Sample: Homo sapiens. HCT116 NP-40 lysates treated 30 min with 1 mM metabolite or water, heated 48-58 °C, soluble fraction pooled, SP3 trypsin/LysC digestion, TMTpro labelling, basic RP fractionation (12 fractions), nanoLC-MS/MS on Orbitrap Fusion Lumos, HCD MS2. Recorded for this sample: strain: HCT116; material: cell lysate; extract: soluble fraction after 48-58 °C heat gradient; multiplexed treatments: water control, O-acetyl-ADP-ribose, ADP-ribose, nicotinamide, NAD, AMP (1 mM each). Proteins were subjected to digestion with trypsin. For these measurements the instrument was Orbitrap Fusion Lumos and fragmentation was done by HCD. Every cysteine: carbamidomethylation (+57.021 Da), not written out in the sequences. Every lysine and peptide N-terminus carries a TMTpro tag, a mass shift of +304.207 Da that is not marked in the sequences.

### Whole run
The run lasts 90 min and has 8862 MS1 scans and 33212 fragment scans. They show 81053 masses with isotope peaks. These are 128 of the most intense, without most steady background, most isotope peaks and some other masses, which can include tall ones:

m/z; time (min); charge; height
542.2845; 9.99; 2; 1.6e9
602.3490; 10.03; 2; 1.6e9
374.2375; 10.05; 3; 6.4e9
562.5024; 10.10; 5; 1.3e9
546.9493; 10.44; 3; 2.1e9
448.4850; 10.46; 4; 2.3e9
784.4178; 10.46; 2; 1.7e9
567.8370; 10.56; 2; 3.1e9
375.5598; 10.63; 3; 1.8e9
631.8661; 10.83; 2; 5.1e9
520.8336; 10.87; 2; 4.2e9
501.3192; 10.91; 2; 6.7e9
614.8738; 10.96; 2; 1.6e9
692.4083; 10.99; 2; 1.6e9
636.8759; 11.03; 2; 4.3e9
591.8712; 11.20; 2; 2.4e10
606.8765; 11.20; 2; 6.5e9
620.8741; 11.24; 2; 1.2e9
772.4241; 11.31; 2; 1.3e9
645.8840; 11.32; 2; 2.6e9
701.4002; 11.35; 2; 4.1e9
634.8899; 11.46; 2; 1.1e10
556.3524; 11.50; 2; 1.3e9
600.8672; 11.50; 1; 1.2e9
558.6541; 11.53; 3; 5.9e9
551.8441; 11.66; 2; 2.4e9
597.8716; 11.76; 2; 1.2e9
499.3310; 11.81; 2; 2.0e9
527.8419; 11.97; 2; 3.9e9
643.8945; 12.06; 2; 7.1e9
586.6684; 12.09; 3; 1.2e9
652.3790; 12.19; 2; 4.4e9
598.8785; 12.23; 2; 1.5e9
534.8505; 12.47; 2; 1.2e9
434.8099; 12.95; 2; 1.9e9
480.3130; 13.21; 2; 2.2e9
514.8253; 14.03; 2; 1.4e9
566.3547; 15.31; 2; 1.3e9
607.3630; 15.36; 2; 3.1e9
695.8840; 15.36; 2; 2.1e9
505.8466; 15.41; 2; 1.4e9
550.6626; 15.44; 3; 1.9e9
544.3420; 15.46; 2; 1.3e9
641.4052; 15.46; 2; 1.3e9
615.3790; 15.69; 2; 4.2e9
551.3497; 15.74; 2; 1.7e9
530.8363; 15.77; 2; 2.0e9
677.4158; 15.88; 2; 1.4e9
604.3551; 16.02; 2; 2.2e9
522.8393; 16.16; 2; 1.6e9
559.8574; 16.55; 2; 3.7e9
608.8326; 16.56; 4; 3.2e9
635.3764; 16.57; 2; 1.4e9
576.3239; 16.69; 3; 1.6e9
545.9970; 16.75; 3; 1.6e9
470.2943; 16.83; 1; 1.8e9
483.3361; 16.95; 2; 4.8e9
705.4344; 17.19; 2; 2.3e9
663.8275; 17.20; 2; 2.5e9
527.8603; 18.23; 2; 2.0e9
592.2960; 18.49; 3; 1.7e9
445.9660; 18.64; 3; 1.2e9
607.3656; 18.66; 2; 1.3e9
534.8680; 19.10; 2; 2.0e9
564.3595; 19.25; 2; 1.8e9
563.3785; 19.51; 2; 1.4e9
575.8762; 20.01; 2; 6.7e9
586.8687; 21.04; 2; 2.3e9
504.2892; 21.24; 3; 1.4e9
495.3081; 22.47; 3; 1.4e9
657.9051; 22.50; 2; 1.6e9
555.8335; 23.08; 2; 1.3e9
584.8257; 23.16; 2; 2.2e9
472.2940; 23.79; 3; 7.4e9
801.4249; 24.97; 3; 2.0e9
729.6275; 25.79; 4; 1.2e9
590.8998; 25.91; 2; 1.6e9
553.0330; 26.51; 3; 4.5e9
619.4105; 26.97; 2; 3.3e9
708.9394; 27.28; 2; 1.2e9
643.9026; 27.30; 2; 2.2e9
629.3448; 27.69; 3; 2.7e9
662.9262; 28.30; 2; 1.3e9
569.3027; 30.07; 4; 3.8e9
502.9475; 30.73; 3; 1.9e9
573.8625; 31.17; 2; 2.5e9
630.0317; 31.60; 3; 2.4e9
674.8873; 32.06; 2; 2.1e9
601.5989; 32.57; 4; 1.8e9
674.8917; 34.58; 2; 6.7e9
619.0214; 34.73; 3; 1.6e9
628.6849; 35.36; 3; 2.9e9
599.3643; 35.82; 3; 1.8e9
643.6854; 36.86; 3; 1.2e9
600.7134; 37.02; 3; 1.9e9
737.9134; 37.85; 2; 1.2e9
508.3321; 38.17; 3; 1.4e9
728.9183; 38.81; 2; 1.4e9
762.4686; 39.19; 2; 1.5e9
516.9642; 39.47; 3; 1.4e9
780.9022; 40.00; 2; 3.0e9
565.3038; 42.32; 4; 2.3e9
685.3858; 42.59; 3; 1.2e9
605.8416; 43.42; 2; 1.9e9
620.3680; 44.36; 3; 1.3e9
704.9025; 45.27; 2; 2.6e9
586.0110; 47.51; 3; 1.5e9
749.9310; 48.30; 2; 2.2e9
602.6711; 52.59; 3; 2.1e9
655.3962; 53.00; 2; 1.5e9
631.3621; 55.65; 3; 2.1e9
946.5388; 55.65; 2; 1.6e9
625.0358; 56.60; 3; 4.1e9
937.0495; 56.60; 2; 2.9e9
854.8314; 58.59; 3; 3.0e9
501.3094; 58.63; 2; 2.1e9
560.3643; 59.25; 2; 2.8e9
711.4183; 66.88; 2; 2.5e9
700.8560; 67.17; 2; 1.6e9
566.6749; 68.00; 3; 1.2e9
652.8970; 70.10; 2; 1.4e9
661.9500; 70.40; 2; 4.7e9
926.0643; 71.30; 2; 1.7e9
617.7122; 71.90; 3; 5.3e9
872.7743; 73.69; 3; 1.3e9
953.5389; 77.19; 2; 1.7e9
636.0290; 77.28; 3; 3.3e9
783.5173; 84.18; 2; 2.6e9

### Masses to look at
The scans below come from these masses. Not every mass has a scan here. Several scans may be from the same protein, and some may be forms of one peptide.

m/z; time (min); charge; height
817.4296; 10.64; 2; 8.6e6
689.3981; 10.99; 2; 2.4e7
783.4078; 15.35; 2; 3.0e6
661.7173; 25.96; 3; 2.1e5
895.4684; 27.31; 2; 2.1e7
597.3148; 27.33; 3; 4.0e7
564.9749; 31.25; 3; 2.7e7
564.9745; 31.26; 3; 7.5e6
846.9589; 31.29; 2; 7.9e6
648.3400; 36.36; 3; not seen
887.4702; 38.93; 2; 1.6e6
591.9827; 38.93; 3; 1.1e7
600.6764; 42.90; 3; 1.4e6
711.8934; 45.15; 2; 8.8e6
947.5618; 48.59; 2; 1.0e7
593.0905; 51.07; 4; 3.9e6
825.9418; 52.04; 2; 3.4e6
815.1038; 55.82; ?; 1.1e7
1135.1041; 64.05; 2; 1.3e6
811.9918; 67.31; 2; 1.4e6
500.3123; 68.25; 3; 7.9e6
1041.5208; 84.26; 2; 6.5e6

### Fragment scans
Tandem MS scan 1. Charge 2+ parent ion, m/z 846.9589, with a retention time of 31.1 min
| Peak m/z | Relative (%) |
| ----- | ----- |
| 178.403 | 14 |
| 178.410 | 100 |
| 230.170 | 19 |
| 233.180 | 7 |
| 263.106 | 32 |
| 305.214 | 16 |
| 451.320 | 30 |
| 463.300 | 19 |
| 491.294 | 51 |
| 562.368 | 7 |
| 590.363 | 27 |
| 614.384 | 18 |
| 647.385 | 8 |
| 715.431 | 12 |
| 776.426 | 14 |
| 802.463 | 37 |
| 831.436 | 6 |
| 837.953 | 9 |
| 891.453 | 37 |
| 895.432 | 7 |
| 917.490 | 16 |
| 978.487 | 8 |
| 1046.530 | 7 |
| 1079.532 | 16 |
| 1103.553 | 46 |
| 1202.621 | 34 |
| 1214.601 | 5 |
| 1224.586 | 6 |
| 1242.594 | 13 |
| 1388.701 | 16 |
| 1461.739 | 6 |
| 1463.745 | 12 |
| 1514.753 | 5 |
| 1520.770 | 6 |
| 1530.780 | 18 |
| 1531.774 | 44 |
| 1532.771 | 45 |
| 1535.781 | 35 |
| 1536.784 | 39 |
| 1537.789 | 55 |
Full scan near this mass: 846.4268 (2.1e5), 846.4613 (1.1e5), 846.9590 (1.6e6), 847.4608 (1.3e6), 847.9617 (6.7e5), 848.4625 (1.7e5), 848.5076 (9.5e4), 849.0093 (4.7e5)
Peptide candidates: {"WVGEDSTYK": 0.99}
Source protein: Large ribosomal subunit protein eL15 (RPL15, P61313)
Fragment ions:
b1+	491.294
y7+	1103.553
b5+	891.453
y4+	802.463
y8+	1202.621
y1+	451.320
b2+	590.363
a1+	463.300
y2+	614.384
b7+	1079.532
y5+	917.490
whole tag	305.214
b4+	776.426
b8+	1242.594
y3+	715.431
p-H2O++	837.953
b6+	978.487
b3+	647.385
y6+	1046.530
a2+	562.368
b8-H2O+	1224.586
a8+	1214.601

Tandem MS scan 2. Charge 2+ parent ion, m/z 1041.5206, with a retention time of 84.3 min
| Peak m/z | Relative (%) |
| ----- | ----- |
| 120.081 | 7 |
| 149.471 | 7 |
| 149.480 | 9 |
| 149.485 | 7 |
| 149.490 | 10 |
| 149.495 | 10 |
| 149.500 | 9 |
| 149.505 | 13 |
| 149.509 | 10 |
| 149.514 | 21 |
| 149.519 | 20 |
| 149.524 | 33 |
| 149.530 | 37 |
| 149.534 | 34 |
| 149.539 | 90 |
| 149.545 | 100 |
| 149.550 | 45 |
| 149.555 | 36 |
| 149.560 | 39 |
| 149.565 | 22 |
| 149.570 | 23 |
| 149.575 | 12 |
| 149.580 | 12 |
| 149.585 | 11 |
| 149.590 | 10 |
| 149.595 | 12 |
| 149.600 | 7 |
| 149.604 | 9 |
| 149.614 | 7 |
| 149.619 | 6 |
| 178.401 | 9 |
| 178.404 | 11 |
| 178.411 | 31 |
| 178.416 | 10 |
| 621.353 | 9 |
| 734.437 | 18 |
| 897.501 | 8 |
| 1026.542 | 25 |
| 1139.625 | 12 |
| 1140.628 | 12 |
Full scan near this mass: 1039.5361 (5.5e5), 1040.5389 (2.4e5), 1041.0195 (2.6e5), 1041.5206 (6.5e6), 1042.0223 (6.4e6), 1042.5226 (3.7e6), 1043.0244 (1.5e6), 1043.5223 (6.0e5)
Peptide candidates: {"SQTIYEIIDNSQGFY": 0.75, "something else": 0.25}
Source protein: Phosphoserine aminotransferase (PSAT1, Q9Y617), if the peptide is right
Fragment ions:
b6+	1026.542
b4+	734.437
b7+ iso1	1140.628
b7+	1139.625
b3+	621.353
b5+	897.501
immonium F	120.081

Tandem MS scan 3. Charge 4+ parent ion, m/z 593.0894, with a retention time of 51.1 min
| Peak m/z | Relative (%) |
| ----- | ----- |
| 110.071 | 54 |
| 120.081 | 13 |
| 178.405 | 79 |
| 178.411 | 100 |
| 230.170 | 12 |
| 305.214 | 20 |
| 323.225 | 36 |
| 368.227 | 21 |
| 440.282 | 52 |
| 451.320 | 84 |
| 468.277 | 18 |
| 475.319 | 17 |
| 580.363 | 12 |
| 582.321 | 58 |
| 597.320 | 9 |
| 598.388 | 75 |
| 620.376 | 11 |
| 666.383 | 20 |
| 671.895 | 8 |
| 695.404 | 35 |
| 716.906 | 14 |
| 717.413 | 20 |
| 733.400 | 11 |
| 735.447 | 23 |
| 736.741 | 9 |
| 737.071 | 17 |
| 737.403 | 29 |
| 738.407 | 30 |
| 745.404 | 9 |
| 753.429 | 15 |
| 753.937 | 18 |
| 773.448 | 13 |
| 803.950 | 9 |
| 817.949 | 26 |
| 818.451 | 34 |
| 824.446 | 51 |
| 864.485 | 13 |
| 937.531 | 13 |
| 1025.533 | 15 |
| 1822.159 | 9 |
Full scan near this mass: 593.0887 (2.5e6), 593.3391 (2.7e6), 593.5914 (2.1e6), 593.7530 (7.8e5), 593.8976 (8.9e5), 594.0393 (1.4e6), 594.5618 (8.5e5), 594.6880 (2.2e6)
Peptide candidates: {"FT(-h2o)ISEAVLERLEM(ox)PK": 0.25, "FTIS(-h2o)EAVLERLEM(ox)PK": 0.10, "something else": 0.65}
Localization is not certain.
Source protein: LIM and calponin homology domains-containing protein 1 (LIMCH1, Q9UPQ0), if the peptide is right
Fragment ions (first sequence):
y1+	451.320
y4+	824.446
y3+	695.404
y11++ iso1	818.451
y11++	817.949
b4-H2O+	717.413
whole tag	305.214
y10++ iso1	753.937
y10++	753.429
b10++	716.906
b5+	864.485
immonium F	120.081
y5+	937.531
b11++	773.448

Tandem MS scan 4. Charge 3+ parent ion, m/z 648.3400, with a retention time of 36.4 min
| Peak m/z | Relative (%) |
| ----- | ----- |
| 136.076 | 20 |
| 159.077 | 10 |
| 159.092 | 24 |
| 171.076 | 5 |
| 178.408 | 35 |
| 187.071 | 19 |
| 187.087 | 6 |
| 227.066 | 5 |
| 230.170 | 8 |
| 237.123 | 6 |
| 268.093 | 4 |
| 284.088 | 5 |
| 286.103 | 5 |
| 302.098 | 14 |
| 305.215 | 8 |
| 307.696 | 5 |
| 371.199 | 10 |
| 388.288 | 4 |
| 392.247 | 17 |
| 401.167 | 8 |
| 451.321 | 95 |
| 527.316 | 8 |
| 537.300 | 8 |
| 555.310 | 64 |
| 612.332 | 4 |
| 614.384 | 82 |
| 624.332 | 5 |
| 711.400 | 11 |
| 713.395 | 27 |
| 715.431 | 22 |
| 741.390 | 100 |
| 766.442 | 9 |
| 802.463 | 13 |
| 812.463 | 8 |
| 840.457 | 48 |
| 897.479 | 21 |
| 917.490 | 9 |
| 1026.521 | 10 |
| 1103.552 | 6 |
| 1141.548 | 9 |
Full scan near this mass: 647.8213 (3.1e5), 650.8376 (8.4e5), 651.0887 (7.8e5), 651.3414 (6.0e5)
Relative to scan 1, the neutral mass is about 250.09 Da heavier. Shared peaks include that scan's y1+, y2+, y3+, y4+, y5+ and y7+. Shifted by that mass: scan 1's b1+ to 741.390 (b3+ here), b2+ to 840.457 (b4+ here), b3+ to 897.479 (b5+ here), b4+ to 1026.521 (b6+ here), b5+ to 1141.548 (b7+ here).
Peptide candidates: {"SYWVGEDSTYK": 0.99}
Source protein: Large ribosomal subunit protein eL15 (RPL15, P61313)
Fragment ions:
b3+	741.390
y1+	451.321
y2+	614.384
b2+	555.310
b4+	840.457
a3+	713.395
immonium W	159.092
y3+	715.431
b5+	897.479
immonium Y	136.076
int GE	187.071
b1+	392.247
int GED	302.098
y4+	802.463
b6+	1026.521
int GE-CO	159.077
b7+	1141.548
y5+	917.490
whole tag	305.215
a2+	527.316
a4+	812.463
b2-H2O+	537.300
int VGED	401.167
y7+	1103.552
y2++	307.696
int GED-H2O	284.088

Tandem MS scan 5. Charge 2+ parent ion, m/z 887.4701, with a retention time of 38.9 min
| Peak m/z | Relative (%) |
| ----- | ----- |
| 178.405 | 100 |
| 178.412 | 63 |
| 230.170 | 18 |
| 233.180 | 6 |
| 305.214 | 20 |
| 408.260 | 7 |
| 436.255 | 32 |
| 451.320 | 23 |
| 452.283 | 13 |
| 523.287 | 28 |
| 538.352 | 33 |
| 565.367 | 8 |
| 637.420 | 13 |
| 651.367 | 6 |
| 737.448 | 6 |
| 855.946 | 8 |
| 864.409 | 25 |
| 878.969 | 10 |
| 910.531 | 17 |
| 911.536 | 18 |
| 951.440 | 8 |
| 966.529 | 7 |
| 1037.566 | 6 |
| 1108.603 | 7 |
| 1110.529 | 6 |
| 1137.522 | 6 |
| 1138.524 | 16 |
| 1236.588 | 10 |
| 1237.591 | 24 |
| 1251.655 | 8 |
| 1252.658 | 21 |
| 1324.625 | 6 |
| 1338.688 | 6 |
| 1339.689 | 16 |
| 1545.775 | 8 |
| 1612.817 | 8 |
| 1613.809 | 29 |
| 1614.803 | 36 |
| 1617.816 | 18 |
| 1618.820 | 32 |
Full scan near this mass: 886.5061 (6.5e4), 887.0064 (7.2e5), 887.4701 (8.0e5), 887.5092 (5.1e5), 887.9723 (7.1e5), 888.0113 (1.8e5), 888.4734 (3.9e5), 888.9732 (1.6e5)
Peptide candidates: {"MSPEDSWVSK": 0.99}
Source protein: Transcription elongation factor SPT4 (SUPT4H1, P63272)
Fragment ions:
y2+	538.352
b1+	436.255
b2+	523.287
b5+	864.409
y1+	451.320
whole tag	305.214
y5+ iso1	911.536
y5+	910.531
y3+	637.420
b8+	1236.588
b6+	951.440
y8+	1251.655
a1+	408.260
b7+	1137.522
y9+	1338.688

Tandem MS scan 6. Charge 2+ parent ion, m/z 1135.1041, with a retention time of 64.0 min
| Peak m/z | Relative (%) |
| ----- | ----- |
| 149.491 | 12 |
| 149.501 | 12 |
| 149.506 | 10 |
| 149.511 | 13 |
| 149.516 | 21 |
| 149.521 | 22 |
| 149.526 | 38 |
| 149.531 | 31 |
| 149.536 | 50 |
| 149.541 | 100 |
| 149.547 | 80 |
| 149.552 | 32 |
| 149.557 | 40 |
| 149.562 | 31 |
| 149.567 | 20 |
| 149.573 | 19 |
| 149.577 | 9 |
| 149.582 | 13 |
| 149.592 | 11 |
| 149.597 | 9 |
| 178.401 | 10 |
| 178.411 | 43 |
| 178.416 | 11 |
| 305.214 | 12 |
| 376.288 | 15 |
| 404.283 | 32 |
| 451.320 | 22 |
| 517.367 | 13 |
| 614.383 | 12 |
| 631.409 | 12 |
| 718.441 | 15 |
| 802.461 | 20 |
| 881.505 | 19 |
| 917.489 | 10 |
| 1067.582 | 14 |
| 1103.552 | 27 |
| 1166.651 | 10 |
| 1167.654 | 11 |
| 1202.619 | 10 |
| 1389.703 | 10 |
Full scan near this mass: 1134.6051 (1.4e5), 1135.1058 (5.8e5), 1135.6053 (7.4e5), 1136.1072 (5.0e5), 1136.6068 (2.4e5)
Compared with scan 4, the neutral mass is about 326.20 Da heavier. Recurring here: that scan's y1+, y2+, y4+, y5+ and y7+. Moved by the same mass: that scan's b1+ to 718.441 (b4+ here), b2+ to 881.505 (b5+ here), b3+ to 1067.582 (b6+ here), b4+ to 1166.651 (b7+ here).
Peptide candidates: {"VLNSYWVGEDSTYK": 0.99}
Source protein: Large ribosomal subunit protein eL15 (RPL15, P61313)
Fragment ions:
b1+	404.283
y7+	1103.552
y1+	451.320
y4+	802.461
b5+	881.505
b4+	718.441
a1+	376.288
b6+	1067.582
b2+	517.367
y2+	614.383
whole tag	305.214
b3+	631.409
b7+ iso1	1167.654
y8+	1202.619
b7+	1166.651
y5+	917.489

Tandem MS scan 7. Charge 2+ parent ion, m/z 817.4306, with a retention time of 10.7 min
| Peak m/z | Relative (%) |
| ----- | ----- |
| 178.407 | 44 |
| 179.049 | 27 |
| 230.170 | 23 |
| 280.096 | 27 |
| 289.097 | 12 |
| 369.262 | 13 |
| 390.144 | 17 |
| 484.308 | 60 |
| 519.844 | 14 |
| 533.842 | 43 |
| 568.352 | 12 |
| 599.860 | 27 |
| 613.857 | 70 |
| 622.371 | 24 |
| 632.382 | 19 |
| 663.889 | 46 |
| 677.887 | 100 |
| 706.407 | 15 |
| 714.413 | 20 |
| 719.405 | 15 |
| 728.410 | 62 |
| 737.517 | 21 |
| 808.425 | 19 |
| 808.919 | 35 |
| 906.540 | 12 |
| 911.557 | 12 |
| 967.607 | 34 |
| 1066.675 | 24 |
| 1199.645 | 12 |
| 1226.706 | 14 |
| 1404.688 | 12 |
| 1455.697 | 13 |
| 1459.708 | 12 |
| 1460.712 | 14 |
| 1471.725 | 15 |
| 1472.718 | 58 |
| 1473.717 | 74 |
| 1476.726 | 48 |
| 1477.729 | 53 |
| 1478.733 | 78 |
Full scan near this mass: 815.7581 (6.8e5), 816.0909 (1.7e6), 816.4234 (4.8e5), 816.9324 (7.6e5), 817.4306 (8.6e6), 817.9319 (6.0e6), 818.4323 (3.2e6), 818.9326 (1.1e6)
Peptide candidates: {"KTEVCQTC": 0.99}
Source protein: Pre-mRNA-splicing factor RBM22 (RBM22, Q9NW64)
Fragment ions:
b6++	677.887
b5++	613.857
b7++	728.410
b4++	533.842
p-NH3++	808.919
b3+	967.607
y1+	179.049
y2+	280.096
b4+	1066.675
b1+	737.517
p-H2O++	808.425
y3-H2O+	390.144
b7-H2O++	719.405
b5+	1226.706
int CQ	289.097

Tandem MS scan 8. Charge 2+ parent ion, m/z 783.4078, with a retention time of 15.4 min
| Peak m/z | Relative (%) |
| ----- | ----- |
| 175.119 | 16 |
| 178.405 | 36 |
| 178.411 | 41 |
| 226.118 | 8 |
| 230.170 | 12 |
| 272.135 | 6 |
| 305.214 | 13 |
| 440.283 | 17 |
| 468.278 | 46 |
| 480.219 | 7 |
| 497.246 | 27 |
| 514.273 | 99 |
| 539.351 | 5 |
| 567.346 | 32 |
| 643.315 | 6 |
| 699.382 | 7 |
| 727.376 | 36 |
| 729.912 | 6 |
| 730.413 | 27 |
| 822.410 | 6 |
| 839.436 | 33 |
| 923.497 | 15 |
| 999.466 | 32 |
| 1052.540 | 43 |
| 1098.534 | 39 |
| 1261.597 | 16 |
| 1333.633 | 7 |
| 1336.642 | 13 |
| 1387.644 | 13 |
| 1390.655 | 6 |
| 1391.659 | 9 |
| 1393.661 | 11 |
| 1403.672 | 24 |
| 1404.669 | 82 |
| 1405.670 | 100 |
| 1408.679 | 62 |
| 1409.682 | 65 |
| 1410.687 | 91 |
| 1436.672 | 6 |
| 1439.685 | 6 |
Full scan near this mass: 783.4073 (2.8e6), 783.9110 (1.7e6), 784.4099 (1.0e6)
Peptide candidates: {"YVCPVEPQNR": 0.99}
Source protein: Phosphoserine aminotransferase (PSAT1, Q9Y617)
Fragment ions:
y4+	514.273
b1+	468.278
b6+	1052.540
y9+	1098.534
b3+	727.376
y7+	839.436
y8+	999.466
b2+	567.346
y4-NH3+	497.246
a1+	440.283
y1+	175.119
b5+	923.497
whole tag	305.214
int PQ	226.118
a3+	699.382
y2-NH3+	272.135
y7-NH3+	822.410
y5+	643.315
a2+	539.351

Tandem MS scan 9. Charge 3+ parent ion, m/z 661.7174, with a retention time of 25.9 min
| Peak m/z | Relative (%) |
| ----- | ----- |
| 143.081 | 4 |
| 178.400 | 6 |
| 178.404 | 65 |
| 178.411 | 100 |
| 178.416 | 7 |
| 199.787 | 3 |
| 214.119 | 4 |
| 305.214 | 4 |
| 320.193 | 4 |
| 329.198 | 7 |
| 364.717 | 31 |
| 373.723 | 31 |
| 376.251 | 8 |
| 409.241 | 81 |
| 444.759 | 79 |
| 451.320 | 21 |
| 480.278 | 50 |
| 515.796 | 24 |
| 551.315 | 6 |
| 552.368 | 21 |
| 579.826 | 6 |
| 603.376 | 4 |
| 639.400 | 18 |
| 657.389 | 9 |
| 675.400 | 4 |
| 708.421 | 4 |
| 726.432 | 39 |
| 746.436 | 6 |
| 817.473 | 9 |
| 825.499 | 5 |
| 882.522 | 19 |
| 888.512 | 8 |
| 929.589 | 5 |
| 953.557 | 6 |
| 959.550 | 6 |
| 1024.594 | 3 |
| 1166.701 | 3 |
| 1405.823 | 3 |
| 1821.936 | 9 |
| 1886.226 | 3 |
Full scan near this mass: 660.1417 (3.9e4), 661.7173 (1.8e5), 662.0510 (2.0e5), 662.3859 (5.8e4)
Peptide candidates: {"APTTAAAAAAGVSSTK": 0.99}
Source protein: Melanoma-associated antigen B2 (MAGEB2, O15479)
Fragment ions:
y4+	726.432
y2+	552.368
y1+	451.320
y6+	882.522
y3+	639.400
b6+	817.473
b4-H2O+	657.389
b1+	376.251
b7+	888.512
y7+	953.557
b8+	959.550
b5+	746.436
y5+	825.499
y4-H2O+	708.421
whole tag	305.214
b4+	675.400
int AAA	214.119
y8+	1024.594

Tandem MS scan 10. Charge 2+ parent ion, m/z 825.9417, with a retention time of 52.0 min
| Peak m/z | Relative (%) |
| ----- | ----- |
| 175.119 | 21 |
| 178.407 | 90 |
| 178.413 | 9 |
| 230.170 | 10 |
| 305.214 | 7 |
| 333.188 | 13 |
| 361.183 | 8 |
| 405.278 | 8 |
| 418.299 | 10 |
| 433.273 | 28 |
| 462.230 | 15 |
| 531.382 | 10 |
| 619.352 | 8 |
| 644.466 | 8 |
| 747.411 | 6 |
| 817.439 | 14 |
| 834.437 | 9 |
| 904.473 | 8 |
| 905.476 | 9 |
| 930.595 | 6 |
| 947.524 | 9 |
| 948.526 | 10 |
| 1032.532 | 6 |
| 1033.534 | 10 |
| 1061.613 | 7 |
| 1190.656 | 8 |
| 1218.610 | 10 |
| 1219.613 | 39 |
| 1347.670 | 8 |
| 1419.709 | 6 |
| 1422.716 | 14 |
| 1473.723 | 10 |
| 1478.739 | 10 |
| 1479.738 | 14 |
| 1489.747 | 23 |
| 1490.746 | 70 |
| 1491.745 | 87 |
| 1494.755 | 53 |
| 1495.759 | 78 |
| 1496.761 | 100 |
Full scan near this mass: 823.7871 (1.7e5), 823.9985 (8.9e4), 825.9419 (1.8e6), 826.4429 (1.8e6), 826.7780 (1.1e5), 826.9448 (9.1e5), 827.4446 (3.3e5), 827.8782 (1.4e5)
Peptide candidates: {"QWQSLIEESAR": 0.99}
Source protein: Serine/threonine-protein kinase PAK 4 (PAK4, O96013)
Fragment ions:
b1+	433.273
y1+	175.119
y4+	462.230
y7+	817.439
y3+	333.188
y10+	1218.610
b5+ iso1	948.526
b5+	947.524
b4+	834.437
y8+ iso1	905.476
y8+	904.473
a1+	405.278
b2+	619.352
whole tag	305.214
b3+	747.411
y9+	1032.532

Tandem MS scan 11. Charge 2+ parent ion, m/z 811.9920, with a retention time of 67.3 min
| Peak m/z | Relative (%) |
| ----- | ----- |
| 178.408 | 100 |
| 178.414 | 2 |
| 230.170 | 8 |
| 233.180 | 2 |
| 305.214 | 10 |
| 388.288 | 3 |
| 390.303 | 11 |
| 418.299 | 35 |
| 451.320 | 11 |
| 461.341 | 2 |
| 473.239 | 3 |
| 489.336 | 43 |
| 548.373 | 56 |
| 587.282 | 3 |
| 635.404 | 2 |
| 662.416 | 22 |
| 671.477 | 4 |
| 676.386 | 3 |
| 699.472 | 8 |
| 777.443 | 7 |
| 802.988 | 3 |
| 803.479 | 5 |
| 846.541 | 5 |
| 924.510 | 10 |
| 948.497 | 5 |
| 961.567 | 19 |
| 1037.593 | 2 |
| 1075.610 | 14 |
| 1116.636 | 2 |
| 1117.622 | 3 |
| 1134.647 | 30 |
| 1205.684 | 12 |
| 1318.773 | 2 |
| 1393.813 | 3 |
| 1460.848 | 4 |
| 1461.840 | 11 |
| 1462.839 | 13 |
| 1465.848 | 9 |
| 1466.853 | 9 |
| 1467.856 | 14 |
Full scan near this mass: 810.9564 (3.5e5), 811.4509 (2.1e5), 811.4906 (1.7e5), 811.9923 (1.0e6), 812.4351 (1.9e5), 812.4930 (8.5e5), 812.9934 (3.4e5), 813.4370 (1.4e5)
Peptide candidates: {"LAPLFDNPK": 0.99}
Source protein: Integrator complex subunit 3 (INTS3, Q68E01)
Fragment ions:
y2+	548.373
b2+	489.336
b1+	418.299
y7+	1134.647
y3+	662.416
b6+	961.567
b7+	1075.610
y8+	1205.684
y1+	451.320
a1+	390.303
y5+	924.510
whole tag	305.214
b4+	699.472
y4+	777.443
p-NH3++	803.479
b5+	846.541
a4+	671.477
int PLFD	473.239
y7-NH3+	1117.622
int PLFDN	587.282
p-H2O++	802.988
a2+	461.341
y7-H2O+	1116.636
y6+	1037.593

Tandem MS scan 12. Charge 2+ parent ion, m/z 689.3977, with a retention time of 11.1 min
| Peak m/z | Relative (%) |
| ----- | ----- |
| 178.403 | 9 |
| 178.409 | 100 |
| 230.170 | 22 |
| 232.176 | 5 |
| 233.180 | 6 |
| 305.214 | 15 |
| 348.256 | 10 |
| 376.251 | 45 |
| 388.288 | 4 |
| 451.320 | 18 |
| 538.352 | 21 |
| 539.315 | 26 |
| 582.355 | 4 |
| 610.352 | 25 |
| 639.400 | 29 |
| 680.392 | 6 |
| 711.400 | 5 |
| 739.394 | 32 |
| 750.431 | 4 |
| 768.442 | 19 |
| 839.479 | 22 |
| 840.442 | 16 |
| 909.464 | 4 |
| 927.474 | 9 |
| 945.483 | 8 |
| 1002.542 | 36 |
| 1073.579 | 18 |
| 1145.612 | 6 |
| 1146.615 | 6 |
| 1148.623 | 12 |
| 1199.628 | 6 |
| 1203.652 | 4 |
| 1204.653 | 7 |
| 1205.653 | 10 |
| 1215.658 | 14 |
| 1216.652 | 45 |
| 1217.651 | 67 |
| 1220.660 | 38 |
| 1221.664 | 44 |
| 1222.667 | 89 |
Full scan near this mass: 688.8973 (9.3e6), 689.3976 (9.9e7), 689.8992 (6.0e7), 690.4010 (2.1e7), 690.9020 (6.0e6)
Peptide candidates: {"AYAETSK": 0.99}
Source protein: Melanoma-associated antigen B2 (MAGEB2, O15479)
Fragment ions:
b1+	376.251
y6+	1002.542
b4+	739.394
y3+	639.400
b2+	539.315
b3+	610.352
y5+	839.479
y2+	538.352
y4+	768.442
y1+	451.320
b5+	840.442
whole tag	305.214
a1+	348.256
b6+	927.474
p-H2O++	680.392
a4+	711.400
y4-H2O+	750.431
b6-H2O+	909.464
a3+	582.355

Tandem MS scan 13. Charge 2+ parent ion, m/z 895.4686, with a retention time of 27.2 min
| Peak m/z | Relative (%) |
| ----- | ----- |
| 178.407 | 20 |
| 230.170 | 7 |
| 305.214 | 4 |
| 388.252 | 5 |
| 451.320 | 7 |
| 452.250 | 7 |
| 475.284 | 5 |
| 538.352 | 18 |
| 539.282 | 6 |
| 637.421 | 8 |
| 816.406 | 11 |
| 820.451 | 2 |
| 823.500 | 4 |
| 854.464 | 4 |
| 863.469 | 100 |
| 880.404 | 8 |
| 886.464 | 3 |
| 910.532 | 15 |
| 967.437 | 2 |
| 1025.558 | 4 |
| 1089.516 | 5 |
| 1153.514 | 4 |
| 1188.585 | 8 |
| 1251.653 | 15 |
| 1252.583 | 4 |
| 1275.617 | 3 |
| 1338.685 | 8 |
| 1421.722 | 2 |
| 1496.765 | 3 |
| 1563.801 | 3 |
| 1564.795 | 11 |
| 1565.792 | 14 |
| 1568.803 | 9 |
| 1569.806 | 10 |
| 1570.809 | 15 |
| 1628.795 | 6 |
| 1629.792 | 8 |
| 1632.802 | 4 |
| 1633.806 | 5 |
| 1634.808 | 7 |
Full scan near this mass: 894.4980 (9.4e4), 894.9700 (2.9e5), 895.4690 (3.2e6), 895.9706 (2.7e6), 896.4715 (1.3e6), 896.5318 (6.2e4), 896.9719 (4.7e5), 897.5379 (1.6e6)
Against scan 5, this peptide measures about 16.00 Da heavier. Recurring here: that scan's y1+, y2+, y3+, y5+, y8+ and y9+. Shifted by that mass: scan 5's b1+ to 452.250, b2+ to 539.282, b5+ to 880.404, b6+ to 967.437, b7+ to 1153.514.
Peptide candidates: {"M(ox)SPEDSWVSK": 0.99}
Source protein: Transcription elongation factor SPT4 (SUPT4H1, P63272)
Fragment ions:
p-CH4SO++	863.469
y2+	538.352
y5+	910.532
y8+	1251.653
b5-CH4SO+	816.406
b5+	880.404
y9+	1338.685
y3+	637.421
b8-CH4SO+	1188.585
y1+	451.320
b1+	452.250
b2+	539.282
b2-CH4SO+	475.284
b7-CH4SO+	1089.516
whole tag	305.214
b8+	1252.583
y6+	1025.558
y4+	823.500
b7+	1153.514
p-H2O++	886.464
b9-CH4SO+	1275.617
b6+	967.437

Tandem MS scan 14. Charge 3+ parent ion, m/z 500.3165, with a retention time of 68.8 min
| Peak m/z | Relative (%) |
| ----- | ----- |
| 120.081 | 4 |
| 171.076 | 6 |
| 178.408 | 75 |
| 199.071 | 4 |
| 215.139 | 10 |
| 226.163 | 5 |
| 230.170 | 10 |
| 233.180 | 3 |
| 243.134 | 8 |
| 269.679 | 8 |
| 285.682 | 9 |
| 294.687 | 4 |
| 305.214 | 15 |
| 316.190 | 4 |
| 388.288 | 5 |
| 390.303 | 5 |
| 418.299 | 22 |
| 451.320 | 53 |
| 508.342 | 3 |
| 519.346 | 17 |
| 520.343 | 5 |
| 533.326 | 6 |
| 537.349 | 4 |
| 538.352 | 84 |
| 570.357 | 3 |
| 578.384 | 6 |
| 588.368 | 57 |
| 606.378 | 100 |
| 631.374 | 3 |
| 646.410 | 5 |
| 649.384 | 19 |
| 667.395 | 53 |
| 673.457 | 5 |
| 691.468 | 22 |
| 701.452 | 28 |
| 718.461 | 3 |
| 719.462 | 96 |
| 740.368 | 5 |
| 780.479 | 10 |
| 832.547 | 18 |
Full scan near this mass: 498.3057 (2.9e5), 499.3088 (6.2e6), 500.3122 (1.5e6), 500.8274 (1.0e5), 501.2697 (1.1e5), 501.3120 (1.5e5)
Peptide candidates: {"LTSLLESK": 0.99}
Source protein: Tetratricopeptide repeat protein 5 (TTC5, Q8N0Z6)
Fragment ions:
b3+	606.378
b4+	719.462
y2+	538.352
b3-H2O+	588.368
y3+	667.395
y1+	451.320
b4-H2O+	701.452
a4+	691.468
b1+	418.299
y3-H2O+	649.384
b5+	832.547
b2+	519.346
whole tag	305.214
int LE-CO	215.139
y4+	780.479
int LE	243.134
y2++	269.679
a3+	578.384
y1++	226.163
y2-H2O+	520.343
a1+	390.303

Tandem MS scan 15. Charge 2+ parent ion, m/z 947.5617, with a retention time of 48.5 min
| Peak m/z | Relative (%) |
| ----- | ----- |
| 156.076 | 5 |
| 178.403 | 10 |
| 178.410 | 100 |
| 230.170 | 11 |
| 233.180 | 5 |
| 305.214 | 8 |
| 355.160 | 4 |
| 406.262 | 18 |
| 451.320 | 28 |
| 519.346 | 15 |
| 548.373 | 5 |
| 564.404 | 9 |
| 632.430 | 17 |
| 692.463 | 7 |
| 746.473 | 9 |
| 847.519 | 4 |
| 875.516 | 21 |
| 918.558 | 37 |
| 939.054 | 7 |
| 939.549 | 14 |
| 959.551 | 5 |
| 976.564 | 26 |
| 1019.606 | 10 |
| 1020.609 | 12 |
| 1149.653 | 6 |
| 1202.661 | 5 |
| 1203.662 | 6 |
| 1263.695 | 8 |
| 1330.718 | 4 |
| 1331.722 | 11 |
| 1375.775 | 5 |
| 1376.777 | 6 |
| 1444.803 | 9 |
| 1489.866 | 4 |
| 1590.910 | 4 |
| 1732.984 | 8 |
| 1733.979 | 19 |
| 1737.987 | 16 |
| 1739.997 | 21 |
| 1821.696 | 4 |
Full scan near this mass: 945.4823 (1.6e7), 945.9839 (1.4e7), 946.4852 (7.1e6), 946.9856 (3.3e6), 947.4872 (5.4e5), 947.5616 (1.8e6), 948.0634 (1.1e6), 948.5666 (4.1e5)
Peptide candidates: {"TLLNETPEQIK": 0.99}
Source protein: Prominin-1 (PROM1, O43490)
Fragment ions:
y5+	918.558
y1+	451.320
b6+	976.564
b5+	875.516
b1+	406.262
b3+	632.430
b2+	519.346
p-NH3++ iso1	939.549
y6+ iso1	1020.609
y6+	1019.606
b4+	746.473
y2+	564.404
whole tag	305.214
p-NH3++	939.054
y3+	692.463
y9+ iso1	1376.777
b8+ iso1	1203.662
y9+	1375.775
b8+	1202.661
a5+	847.519
b9+	1330.718
int PEQ	355.160

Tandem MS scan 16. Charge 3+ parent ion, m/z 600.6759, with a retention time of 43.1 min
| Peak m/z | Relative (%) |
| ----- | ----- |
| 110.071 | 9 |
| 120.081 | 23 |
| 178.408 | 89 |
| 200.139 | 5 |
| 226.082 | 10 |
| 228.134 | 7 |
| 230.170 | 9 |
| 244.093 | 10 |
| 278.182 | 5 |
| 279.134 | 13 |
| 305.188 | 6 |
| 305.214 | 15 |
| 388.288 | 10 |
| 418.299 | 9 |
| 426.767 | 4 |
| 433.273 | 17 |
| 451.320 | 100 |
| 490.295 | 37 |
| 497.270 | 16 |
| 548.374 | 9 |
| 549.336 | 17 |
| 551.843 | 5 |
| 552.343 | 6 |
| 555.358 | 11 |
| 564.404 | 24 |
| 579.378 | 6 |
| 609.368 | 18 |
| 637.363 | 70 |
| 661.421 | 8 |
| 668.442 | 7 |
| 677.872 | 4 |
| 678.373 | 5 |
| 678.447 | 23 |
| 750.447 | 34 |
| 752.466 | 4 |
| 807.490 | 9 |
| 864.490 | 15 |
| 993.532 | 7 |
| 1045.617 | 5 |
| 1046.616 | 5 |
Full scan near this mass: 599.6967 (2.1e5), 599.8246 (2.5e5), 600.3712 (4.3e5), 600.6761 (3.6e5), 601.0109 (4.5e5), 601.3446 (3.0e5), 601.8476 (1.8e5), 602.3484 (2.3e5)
Peptide candidates: {"QGFLNEENLK": 0.99}
Source protein: Krev interaction trapped protein 1 (KRIT1, O00522)
Fragment ions:
y1+	451.320
b3+	637.363
b2+	490.295
b4+	750.447
y2+	564.404
immonium F	120.081
y3+	678.447
a3+	609.368
b1+	433.273
whole tag	305.214
b5+	864.490
int NE-H2O	226.082
int NE	244.093
y4+	807.490
y3-NH3+	661.421
int LN	228.134
b6+	993.532
int LN-CO	200.139

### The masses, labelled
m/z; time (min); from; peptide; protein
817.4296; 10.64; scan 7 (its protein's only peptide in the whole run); KTEVCQTC; RBM22 (rests on one peptide)
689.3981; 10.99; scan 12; AYAETSK; MAGEB2
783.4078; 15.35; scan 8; YVCPVEPQNR; PSAT1
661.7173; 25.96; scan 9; APTTAAAAAAGVSSTK; MAGEB2
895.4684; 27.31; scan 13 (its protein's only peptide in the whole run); M(ox)SPEDSWVSK; SUPT4H1 (rests on one peptide)
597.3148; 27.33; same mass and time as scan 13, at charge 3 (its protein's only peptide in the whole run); M(ox)SPEDSWVSK; SUPT4H1 (rests on one peptide)
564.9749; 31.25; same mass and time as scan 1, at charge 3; WVGEDSTYK; RPL15
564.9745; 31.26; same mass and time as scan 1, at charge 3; WVGEDSTYK; RPL15
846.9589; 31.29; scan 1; WVGEDSTYK; RPL15
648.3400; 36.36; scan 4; SYWVGEDSTYK; RPL15
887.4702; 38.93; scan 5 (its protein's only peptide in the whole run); MSPEDSWVSK; SUPT4H1 (rests on one peptide)
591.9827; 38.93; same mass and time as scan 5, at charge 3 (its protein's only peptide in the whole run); MSPEDSWVSK; SUPT4H1 (rests on one peptide)
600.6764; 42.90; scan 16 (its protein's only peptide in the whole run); QGFLNEENLK; KRIT1 (rests on one peptide)
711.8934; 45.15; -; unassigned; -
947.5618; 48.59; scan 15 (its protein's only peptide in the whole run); TLLNETPEQIK; PROM1 (rests on one peptide)
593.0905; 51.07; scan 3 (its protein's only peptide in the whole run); FT(-h2o)ISEAVLERLEM(ox)PK (only a guess); LIMCH1, if the peptide is right (rests on one peptide)
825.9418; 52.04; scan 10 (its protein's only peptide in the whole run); QWQSLIEESAR; PAK4 (rests on one peptide)
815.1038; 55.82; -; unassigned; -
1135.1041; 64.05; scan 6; VLNSYWVGEDSTYK; RPL15
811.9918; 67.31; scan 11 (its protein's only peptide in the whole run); LAPLFDNPK; INTS3 (rests on one peptide)
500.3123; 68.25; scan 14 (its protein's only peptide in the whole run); LTSLLESK; TTC5 (rests on one peptide)
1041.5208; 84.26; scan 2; SQTIYEIIDNSQGFY (uncertain); PSAT1, if the peptide is right

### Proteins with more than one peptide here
- Scans 1, 4 and 6: 3 peptides of Large ribosomal subunit protein eL15 (RPL15, P61313). These scans cover residues 115-128 of its 204 residues.
- Scans 9 and 12: 2 peptides of Melanoma-associated antigen B2 (MAGEB2, O15479). These scans cover residues 65-80 and 279-285 of its 319 residues.